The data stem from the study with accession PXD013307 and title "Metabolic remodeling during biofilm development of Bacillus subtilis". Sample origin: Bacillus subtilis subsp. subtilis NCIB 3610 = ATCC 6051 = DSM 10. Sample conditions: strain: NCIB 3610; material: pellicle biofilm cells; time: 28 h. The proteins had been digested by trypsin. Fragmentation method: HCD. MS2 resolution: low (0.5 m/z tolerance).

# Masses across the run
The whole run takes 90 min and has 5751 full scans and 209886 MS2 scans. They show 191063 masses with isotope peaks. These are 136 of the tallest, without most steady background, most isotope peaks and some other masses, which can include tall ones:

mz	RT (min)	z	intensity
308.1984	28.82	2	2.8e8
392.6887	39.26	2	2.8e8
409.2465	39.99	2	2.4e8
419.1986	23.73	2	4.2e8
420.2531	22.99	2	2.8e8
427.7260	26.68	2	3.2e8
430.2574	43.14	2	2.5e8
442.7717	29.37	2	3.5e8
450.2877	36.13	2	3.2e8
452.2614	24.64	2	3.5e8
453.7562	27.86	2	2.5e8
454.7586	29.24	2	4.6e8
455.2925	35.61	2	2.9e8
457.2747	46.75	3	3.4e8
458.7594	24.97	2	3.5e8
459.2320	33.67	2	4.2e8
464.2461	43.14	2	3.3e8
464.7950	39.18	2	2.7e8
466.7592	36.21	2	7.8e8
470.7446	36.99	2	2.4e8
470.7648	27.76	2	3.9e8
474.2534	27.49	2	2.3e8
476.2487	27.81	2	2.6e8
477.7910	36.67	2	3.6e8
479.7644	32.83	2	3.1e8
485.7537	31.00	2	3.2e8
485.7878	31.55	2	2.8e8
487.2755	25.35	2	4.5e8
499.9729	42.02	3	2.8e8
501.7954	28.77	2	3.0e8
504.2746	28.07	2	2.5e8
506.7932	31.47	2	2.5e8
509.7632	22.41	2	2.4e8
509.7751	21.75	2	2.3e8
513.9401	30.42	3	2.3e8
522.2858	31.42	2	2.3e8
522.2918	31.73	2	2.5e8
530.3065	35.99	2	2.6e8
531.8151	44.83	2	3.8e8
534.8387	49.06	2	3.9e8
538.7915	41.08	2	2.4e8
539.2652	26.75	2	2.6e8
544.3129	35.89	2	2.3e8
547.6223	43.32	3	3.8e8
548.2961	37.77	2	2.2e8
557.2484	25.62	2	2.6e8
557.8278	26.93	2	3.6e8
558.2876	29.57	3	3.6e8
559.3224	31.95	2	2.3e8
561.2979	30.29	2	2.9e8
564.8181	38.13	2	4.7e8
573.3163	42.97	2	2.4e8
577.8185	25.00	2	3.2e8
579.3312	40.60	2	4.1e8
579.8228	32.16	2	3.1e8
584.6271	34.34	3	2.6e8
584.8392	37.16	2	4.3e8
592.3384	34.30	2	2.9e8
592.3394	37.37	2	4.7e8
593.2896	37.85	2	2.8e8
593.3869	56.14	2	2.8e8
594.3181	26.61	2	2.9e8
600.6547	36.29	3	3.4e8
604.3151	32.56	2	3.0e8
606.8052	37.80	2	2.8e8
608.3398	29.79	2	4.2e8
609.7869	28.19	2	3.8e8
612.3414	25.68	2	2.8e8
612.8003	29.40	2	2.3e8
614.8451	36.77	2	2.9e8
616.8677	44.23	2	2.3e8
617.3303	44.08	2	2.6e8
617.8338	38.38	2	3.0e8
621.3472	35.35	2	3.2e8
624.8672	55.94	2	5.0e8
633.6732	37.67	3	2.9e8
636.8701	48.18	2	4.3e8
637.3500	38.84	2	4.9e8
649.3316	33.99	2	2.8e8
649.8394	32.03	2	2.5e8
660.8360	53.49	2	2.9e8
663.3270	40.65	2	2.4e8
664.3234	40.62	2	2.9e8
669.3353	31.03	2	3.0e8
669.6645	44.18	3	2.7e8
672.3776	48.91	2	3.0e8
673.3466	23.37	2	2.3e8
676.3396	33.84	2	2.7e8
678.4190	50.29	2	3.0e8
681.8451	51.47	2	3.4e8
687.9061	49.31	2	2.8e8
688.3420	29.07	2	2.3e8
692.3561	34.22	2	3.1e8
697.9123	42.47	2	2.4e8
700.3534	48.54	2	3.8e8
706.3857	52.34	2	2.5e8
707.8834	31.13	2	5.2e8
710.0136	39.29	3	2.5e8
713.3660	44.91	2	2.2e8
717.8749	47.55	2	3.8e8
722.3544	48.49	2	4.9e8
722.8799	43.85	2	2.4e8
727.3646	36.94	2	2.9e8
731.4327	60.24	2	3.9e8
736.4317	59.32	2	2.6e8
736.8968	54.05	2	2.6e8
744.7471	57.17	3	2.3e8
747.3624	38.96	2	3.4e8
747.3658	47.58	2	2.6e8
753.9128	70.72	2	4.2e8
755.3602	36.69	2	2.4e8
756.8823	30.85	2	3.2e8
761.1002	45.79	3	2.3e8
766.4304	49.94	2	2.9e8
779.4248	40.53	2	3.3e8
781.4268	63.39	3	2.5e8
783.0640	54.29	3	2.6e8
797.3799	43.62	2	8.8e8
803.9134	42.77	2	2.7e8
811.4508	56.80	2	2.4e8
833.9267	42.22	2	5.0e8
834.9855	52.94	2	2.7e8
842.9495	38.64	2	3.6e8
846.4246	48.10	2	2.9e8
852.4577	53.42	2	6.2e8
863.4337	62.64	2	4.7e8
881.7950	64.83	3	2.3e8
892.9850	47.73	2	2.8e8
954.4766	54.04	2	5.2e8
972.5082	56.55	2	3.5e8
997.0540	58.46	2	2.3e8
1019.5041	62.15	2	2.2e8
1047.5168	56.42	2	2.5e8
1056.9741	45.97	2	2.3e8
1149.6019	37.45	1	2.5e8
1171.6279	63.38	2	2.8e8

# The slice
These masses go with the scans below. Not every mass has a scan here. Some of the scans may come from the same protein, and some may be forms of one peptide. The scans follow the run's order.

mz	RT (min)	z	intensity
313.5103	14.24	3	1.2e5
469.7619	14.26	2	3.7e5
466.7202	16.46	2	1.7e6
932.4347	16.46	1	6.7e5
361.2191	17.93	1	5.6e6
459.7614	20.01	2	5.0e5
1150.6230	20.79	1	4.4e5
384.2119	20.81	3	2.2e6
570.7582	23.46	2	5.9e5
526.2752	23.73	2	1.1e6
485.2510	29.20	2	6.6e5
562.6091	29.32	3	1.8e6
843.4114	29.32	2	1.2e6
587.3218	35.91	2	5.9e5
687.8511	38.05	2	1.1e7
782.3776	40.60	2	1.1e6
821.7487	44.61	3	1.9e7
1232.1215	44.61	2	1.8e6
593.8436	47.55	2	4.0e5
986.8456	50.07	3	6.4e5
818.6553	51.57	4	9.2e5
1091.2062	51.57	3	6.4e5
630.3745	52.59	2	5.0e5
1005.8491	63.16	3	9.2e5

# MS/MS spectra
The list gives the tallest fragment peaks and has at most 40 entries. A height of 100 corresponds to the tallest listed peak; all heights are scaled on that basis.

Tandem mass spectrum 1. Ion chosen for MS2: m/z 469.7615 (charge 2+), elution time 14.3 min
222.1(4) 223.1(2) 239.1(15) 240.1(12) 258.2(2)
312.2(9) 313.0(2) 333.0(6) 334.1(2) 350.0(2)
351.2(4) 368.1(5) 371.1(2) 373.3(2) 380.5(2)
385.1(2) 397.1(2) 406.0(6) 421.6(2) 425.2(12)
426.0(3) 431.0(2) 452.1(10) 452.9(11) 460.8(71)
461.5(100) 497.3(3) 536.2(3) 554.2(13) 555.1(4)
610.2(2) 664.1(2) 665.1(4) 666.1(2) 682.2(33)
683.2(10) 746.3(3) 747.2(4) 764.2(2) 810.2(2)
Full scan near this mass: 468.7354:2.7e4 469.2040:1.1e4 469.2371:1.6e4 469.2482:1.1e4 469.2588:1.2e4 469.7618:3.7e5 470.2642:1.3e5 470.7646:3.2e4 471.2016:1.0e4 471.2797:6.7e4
Peak annotations:
y2: 312.2
y3: 425.2
y4: 554.2
y5: 682.2
b3: 385.1
b6: 764.2
y4-H2O: 536.2
b2-H2O: 239.1
b3-NH3: 368.1
b4-NH3: 497.3
b5-NH3: 610.2
b6-H2O: 746.3
b6-NH3: 747.2
prec-H2O++: 460.8
prec-NH3++: 461.5
y3 isotope: 426.0
y4 isotope: 555.1
y5 isotope: 683.2
Candidate peptides:
#1 QKQELHR: 98%
From: Uncharacterized amino acid permease YtnA (ytnA, O34618)

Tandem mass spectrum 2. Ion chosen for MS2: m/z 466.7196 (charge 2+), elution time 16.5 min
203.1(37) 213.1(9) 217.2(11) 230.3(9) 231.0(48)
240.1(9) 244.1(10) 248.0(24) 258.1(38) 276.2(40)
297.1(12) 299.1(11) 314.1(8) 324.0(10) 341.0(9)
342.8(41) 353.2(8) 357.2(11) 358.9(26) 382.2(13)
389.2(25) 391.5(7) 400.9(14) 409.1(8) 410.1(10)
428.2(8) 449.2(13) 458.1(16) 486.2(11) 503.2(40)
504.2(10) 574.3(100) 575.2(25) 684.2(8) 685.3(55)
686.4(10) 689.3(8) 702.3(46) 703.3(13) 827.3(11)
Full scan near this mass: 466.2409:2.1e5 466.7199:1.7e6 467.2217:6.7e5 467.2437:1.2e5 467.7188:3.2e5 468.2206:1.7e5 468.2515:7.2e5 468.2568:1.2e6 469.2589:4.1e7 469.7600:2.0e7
Peak annotations:
y2: 276.2
y3: 389.2
y4: 503.2
y5: 574.3
y6: 702.3
y7++: 409.1
b2: 231.0
b3: 358.9
y4-NH3: 486.2
y6-H2O: 684.2
b2-H2O: 213.1
b3-H2O: 341.0
a2: 203.1
y4 isotope: 504.2
y5 isotope: 575.2
y6 isotope: 703.3
Candidate peptides:
#1 DDQANIEK: 99%
From: dITP/XTP pyrophosphatase (ysnA, P94558)

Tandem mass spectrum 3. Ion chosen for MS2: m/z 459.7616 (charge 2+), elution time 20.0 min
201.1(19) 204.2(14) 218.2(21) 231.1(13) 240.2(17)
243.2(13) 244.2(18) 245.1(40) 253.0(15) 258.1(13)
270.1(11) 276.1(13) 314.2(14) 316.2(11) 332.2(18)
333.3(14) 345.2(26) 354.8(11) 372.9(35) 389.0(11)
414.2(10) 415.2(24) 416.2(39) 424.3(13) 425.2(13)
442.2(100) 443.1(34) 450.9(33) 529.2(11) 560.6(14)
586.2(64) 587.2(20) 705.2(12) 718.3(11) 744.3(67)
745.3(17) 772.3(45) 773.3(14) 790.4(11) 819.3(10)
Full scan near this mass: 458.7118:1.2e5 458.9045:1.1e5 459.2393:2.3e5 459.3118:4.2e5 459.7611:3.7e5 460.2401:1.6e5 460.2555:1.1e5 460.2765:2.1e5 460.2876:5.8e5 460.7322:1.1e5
Peak annotations:
y2: 276.1
y6: 718.3
b2: 201.1
b3: 314.2
b7: 772.3
y2-H2O: 258.1
a4: 415.2
prec-H2O++: 450.9
b7 isotope: 773.3
Candidate peptides:
#1 ISLETVEK: 60%
#2 LRGTTGWK: 15%
From: Uncharacterized protein (J5227_08220, A0A8I2B8D0), if the peptide is right

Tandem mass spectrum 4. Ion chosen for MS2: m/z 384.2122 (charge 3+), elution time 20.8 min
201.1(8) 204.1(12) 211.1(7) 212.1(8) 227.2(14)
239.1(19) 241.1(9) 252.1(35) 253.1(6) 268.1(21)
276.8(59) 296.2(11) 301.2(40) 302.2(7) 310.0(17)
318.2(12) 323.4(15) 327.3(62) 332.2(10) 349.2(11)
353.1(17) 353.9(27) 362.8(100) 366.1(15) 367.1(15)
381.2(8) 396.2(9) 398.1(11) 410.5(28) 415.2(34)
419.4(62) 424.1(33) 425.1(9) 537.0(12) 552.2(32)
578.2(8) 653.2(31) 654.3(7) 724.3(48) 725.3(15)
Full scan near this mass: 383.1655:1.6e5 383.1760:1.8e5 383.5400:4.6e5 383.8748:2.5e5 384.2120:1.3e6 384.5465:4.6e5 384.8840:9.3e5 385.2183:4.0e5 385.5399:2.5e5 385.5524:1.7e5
Peak annotations:
y2: 204.1
y3: 301.2
y4: 415.2
y5: 552.2
y5++: 276.8
y6: 653.2
y6++: 327.3
y7: 724.3
y7++: 362.8
y8++: 419.4
b2: 201.1
y4-NH3: 398.1
y6 isotope: 654.3
y7 isotope: 725.3
Candidate peptides:
#1 EAIIATHNPGK: 99%
From: dITP/XTP pyrophosphatase (ysnA, P94558)

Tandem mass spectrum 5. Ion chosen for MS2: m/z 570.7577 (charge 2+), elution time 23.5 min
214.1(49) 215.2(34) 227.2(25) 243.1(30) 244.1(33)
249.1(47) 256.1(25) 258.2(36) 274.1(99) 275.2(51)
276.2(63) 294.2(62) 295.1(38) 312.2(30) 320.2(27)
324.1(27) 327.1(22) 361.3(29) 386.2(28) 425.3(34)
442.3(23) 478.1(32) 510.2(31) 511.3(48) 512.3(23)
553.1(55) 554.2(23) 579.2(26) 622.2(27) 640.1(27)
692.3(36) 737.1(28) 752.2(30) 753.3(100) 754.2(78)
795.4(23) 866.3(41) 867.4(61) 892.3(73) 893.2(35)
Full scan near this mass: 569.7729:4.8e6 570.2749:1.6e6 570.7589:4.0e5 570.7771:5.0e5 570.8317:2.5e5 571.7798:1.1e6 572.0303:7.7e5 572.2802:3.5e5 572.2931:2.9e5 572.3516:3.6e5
Peak annotations:
y2: 276.2
y4: 478.1
y5: 579.2
y6: 692.3
y8: 892.3
b2: 249.1
b3: 320.2
y8 isotope: 893.2
Candidate peptides:
#1 TM[Oxidation]AELTSDEK: 99%
From: dITP/XTP pyrophosphatase (ysnA, P94558)

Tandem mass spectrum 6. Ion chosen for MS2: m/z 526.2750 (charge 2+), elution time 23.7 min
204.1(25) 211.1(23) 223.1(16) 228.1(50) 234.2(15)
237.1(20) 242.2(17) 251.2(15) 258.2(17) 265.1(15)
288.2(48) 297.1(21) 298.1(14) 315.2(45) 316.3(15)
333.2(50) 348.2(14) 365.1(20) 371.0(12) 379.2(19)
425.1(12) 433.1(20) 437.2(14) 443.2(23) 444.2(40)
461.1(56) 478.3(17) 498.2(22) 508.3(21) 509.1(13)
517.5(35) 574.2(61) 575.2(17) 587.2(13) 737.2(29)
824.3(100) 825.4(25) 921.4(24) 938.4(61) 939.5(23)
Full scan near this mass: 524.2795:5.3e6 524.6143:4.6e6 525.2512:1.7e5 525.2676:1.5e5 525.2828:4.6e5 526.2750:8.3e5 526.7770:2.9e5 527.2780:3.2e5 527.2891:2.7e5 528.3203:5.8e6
Peak annotations:
y2: 204.1
y3: 333.2
y4: 461.1
y5: 574.2
y6: 737.2
y7: 824.3
y8: 938.4
b2: 228.1
b3: 315.2
b4: 478.3
y4-H2O: 443.2
y8-NH3: 921.4
b2-NH3: 211.1
b3-H2O: 297.1
prec-H2O++: 517.5
y5 isotope: 575.2
y7 isotope: 825.4
y8 isotope: 939.5
Candidate peptides:
#1 INSYLQEGK: 99%
From: Flagellar protein FliL (fliL, P23452)

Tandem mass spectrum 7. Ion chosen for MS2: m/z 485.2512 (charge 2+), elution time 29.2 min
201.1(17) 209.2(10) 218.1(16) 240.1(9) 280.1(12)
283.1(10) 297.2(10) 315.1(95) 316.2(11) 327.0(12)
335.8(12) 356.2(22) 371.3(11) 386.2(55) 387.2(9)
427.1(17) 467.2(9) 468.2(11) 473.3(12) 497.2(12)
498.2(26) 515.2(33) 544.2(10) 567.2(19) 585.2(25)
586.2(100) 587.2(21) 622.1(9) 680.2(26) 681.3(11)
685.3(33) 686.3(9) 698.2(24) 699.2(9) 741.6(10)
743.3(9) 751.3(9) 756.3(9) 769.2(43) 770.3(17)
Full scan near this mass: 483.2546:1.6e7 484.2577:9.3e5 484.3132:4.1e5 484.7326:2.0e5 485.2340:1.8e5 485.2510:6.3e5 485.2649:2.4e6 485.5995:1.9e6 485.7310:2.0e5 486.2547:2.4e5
Peak annotations: -
Candidate peptides: no peptide assigned

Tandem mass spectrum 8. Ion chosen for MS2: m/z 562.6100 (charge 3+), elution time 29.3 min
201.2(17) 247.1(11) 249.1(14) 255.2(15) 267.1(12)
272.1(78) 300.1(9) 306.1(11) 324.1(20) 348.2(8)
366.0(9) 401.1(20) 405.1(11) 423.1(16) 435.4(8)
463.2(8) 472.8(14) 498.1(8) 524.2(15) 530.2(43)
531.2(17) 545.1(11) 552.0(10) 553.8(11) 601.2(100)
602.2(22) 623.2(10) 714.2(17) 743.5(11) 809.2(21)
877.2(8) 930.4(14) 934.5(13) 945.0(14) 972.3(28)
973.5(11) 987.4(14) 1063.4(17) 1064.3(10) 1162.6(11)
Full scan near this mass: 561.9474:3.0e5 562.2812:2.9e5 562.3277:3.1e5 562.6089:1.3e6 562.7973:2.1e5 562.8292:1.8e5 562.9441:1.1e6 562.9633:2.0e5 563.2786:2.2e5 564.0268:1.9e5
Peak annotations:
y2: 272.1
y3: 401.1
y4: 530.2
y5: 601.2
y6: 714.2
y7: 877.2
y8: 934.5
y9: 1063.4
y10: 1162.6
y13++: 743.5
b5: 524.2
b6: 623.2
b8: 809.2
b8++: 405.1
b9: 972.3
y2-NH3: 255.2
y3++ or b2: 201.2
y4 isotope: 531.2
y5 isotope: 602.2
b9 isotope: 973.5
y9 isotope: 1064.3
Candidate peptides:
#1 TVEGHVEGYIAEEPR: 99%
From: dITP/XTP pyrophosphatase (ysnA, P94558)

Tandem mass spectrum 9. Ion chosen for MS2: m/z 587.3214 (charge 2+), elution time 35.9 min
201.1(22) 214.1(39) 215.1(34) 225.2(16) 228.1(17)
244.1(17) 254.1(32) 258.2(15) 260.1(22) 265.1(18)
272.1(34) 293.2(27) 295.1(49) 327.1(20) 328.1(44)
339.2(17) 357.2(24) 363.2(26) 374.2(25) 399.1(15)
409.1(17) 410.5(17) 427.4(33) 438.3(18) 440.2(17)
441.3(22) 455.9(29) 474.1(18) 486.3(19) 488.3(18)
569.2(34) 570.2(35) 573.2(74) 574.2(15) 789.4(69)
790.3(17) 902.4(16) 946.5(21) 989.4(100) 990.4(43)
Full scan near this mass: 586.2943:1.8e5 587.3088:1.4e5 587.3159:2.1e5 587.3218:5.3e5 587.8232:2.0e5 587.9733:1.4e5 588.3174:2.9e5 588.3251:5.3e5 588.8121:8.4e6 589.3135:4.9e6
Peak annotations:
y3: 363.2
y5: 573.2
y7: 789.4
y8: 902.4
y9: 989.4
b3: 272.1
b3-H2O: 254.1
a3: 244.1
a4: 357.2
y5 isotope: 574.2
y7 isotope: 790.3
y9 isotope: 990.4
Candidate peptides:
#1 AISLSEPLSEK: 80%
From: Lon protease 2 (lon2, P42425), if the peptide is right

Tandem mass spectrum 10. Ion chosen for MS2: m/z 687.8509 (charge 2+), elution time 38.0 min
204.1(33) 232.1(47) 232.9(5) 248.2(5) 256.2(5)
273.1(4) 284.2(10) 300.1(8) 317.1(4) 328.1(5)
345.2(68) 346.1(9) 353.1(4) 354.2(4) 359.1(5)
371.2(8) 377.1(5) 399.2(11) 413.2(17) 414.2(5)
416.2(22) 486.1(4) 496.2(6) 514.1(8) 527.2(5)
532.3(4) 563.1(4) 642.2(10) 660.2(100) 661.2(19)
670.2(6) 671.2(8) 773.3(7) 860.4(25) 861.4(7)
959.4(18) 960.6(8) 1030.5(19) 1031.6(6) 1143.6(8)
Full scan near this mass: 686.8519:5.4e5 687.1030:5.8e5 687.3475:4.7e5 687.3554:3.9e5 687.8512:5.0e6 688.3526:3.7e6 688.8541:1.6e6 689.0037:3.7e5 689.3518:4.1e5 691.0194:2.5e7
Peak annotations:
y2: 248.2
y3: 377.1
y6: 660.2
y7: 773.3
y8: 860.4
y9: 959.4
y10: 1030.5
y11: 1143.6
b2: 232.1
b3: 345.2
b4: 416.2
y3-H2O: 359.1
y6-H2O: 642.2
b3-NH3: 328.1
a2: 204.1
a3: 317.1
y6 isotope: 661.2
y8 isotope: 861.4
y9 isotope: 960.6
y10 isotope: 1031.6
Candidate peptides:
#1 C[Carbamidomethyl]ALAVSIPGEETK: 99%
From: dITP/XTP pyrophosphatase (ysnA, P94558)

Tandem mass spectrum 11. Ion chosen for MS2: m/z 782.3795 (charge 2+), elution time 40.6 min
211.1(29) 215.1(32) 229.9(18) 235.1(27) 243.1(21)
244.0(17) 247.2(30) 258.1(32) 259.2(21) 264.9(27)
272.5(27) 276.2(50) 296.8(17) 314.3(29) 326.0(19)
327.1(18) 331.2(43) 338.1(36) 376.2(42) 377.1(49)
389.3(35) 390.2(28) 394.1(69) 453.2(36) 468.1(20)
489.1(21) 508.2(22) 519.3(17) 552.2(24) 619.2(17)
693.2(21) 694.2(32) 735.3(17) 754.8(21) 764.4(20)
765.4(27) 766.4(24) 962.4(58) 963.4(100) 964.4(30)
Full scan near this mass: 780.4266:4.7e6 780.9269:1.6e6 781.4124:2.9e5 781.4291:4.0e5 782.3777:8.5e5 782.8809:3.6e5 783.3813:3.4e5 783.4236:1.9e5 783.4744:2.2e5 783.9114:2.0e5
Peak annotations:
y2: 338.1
y5: 693.2
y8: 962.4
b3: 314.3
Candidate peptides:
#1 ALEC[Carbamidomethyl]QPGDILEYR: 90%
From: Uncharacterized HTH-type transcriptional regulator YozG (yozG, O31834)

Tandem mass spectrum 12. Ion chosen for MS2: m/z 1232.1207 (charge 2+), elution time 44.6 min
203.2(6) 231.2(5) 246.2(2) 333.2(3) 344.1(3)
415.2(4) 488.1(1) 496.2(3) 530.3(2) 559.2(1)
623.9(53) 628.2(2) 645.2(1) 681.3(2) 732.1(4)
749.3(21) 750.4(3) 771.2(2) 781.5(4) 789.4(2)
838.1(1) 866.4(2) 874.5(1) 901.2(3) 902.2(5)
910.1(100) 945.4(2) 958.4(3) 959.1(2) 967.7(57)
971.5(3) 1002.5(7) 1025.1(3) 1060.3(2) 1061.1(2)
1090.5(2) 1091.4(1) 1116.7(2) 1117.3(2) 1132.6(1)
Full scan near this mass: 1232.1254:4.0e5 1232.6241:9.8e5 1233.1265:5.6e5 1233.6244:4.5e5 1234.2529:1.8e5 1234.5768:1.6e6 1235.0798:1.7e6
Peak annotations:
y3: 333.2
y4: 496.2
y7: 749.3
y11: 1132.6
y12++: 623.9
y13++: 681.3
y15++: 781.5
y17++: 866.4
y18++: 910.1
y19++: 967.7
y20++: 1025.1
b2: 231.2
b3: 344.1
b4: 415.2
b7: 732.1
b8: 789.4
b9: 902.2
y10-NH3: 1002.5
y19-H2O++: 958.4
b10-H2O: 971.5
a2: 203.2
y7 isotope: 750.4
Candidate peptides:
#1 MVIADDSGLSIDNLGGRPGVYSAR: 99%
From: dITP/XTP pyrophosphatase (ysnA, P94558)

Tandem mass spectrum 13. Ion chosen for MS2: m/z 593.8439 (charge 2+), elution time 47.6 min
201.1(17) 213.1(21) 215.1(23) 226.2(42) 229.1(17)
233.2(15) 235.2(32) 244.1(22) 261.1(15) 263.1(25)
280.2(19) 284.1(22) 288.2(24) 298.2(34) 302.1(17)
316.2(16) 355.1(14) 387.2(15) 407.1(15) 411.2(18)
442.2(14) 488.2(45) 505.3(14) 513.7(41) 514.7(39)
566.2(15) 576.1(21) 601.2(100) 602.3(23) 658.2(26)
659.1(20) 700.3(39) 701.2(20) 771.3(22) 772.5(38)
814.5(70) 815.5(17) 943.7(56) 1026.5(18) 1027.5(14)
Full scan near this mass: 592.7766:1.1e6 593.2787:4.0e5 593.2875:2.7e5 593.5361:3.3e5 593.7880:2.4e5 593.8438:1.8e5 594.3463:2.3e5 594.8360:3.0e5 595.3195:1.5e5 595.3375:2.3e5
Peak annotations:
y2: 288.2
y3: 387.2
y4: 488.2
y5: 601.2
y6: 700.3
y7: 814.5
y8: 943.7
b3: 244.1
b3-H2O: 226.2
b4-H2O: 355.1
y5 isotope: 602.3
y6 isotope: 701.2
y7 isotope: 815.5
Candidate peptides:
#1 GSVENVLTVLR: 99%
From: Lon protease 2 (lon2, P42425)

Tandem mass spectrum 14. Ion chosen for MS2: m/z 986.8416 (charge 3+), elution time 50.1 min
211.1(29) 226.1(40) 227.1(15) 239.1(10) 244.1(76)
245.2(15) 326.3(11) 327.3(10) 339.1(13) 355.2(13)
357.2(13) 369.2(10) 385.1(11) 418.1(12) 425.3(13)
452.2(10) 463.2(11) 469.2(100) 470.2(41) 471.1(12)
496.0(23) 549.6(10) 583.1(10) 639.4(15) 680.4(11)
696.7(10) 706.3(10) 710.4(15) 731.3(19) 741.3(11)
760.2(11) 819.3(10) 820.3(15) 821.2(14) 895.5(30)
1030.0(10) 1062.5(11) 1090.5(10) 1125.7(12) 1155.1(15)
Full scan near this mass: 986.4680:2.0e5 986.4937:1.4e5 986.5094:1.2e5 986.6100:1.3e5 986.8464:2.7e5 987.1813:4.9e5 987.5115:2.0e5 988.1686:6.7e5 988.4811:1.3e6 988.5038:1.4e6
Peak annotations:
y2: 244.1
y4: 469.2
y6: 639.4
y7: 710.4
y9: 895.5
y11++: 549.6
y15++: 706.3
b4: 357.2
b7: 680.4
y2-H2O: 226.1
y3-NH3: 355.2
y4-NH3: 452.2
b4-H2O: 339.1
y4 isotope: 470.2
Candidate peptides:
#1 GIADPLIGSVHDPIYQGAGAMGQAGIPQPK: 90%
From: Lon protease 2 (lon2, P42425)

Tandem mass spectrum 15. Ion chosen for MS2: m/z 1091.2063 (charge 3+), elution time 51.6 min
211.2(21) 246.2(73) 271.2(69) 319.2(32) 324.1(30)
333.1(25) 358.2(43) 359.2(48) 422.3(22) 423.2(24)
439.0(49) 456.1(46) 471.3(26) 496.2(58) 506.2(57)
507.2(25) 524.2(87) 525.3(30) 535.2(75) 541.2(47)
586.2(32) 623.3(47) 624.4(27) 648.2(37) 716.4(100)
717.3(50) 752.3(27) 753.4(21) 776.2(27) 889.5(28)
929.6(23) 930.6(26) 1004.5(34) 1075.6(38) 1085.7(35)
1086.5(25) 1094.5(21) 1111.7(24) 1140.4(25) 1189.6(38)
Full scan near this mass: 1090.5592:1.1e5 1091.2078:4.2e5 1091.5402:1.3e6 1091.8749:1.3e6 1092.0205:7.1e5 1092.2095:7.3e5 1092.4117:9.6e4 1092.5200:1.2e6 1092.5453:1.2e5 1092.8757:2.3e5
Peak annotations:
y2: 246.2
y3: 359.2
y4: 506.2
y6: 716.4
y16++: 929.6
y19++: 1094.5
b5: 524.2
b6: 623.3
b7: 752.3
y4 isotope: 507.2
b5 isotope: 525.3
y6 isotope: 717.3
Candidate peptides:
#1 TVEGHVEGYIAEEPRGEYGFGYDPIFIVK: 90%
From: dITP/XTP pyrophosphatase (ysnA, P94558)

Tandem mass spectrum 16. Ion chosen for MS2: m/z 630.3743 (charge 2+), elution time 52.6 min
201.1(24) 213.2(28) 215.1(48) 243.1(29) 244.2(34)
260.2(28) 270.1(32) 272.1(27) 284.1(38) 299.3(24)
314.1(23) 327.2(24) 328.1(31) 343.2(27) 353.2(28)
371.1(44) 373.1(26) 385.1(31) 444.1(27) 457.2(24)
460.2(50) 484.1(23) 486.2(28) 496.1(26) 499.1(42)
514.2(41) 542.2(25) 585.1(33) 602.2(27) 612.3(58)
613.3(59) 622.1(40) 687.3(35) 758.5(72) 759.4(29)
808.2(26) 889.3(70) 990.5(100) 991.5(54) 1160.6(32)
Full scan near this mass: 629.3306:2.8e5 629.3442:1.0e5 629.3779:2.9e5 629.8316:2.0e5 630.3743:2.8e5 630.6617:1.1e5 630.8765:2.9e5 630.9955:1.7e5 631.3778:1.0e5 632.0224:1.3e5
Peak annotations:
y2: 260.2
y3: 373.1
y4: 460.2
y7: 758.5
y8: 889.3
y9: 990.5
y11: 1160.6
b3: 270.1
b4: 371.1
y2-NH3: 243.1
b4-H2O: 353.2
b5-H2O: 484.1
a4: 343.2
y6 or b7: 687.3
prec-NH3++: 622.1
y7 isotope: 759.4
y9 isotope: 991.5
Candidate peptides:
#1 VGITMANLSILK: 99%
From: Uncharacterized HTH-type transcriptional regulator YozG (yozG, O31834)

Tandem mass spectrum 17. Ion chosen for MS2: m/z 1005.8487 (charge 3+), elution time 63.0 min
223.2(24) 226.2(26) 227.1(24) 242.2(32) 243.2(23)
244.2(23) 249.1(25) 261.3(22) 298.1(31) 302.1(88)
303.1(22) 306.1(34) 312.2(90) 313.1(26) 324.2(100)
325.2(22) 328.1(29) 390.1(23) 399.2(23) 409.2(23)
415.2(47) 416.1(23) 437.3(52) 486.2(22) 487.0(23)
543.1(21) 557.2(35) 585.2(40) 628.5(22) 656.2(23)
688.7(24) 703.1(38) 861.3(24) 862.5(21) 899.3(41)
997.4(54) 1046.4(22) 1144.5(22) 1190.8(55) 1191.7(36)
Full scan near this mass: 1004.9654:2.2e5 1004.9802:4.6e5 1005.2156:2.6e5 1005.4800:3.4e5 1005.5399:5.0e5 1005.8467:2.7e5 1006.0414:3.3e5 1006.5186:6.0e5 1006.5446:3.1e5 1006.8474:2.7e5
Peak annotations:
y2: 261.3
y3: 390.1
y8: 899.3
y11: 1144.5
b3: 324.2
b4: 437.3
b12++: 703.1
y2-NH3: 244.2
b3-H2O: 306.1
a4: 409.2
Candidate peptides:
#1 VSHLPDDQFLDHIIQLGGMPAELVENK: 90%
From: Surfactin synthase thioesterase subunit (srfAD, Q08788)

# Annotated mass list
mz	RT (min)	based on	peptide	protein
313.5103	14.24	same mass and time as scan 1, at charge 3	QKQELHR	ytnA
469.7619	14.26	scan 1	QKQELHR	ytnA
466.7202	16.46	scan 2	DDQANIEK	ysnA
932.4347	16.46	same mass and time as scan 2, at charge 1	DDQANIEK	ysnA
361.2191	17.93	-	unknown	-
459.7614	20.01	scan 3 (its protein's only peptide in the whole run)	ISLETVEK (uncertain)	Uncharacterized protein (A0A8I2B8D0), if the peptide is right (rests on one peptide)
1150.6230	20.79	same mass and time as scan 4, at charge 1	EAIIATHNPGK	ysnA
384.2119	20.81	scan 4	EAIIATHNPGK	ysnA
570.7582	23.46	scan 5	TM[Oxidation]AELTSDEK	ysnA
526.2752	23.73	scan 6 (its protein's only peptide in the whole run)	INSYLQEGK	fliL (rests on one peptide)
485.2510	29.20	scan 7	unknown	-
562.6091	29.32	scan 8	TVEGHVEGYIAEEPR	ysnA
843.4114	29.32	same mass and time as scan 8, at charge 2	TVEGHVEGYIAEEPR	ysnA
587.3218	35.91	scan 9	AISLSEPLSEK (uncertain)	lon2, if the peptide is right
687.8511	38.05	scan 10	C[Carbamidomethyl]ALAVSIPGEETK	ysnA
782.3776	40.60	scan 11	ALEC[Carbamidomethyl]QPGDILEYR	yozG
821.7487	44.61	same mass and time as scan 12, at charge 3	MVIADDSGLSIDNLGGRPGVYSAR	ysnA
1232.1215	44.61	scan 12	MVIADDSGLSIDNLGGRPGVYSAR	ysnA
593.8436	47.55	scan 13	GSVENVLTVLR	lon2
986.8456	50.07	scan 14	GIADPLIGSVHDPIYQGAGAMGQAGIPQPK	lon2
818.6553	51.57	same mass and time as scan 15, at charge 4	TVEGHVEGYIAEEPRGEYGFGYDPIFIVK	ysnA
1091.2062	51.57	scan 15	TVEGHVEGYIAEEPRGEYGFGYDPIFIVK	ysnA
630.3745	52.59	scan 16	VGITMANLSILK	yozG
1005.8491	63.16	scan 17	VSHLPDDQFLDHIIQLGGMPAELVENK	srfAD

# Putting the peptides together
- Scans 2, 4, 5, 8, 10, 12 and 15: 7 peptides of dITP/XTP pyrophosphatase (ysnA, P94558). These scans cover residues 6-16, 68-91, 98-105, 124-165 and 170-179 of its 198 residues.
- Scans 11 and 16: 2 peptides of Uncharacterized HTH-type transcriptional regulator YozG (yozG, O31834). These scans cover residues 25-36 and 54-66 of its 84 residues.
- Scans 13 and 14: 2 peptides of Lon protease 2 (lon2, P42425). These scans cover residues 142-171 and 410-420 of its 552 residues. Scan 9 may belong here too.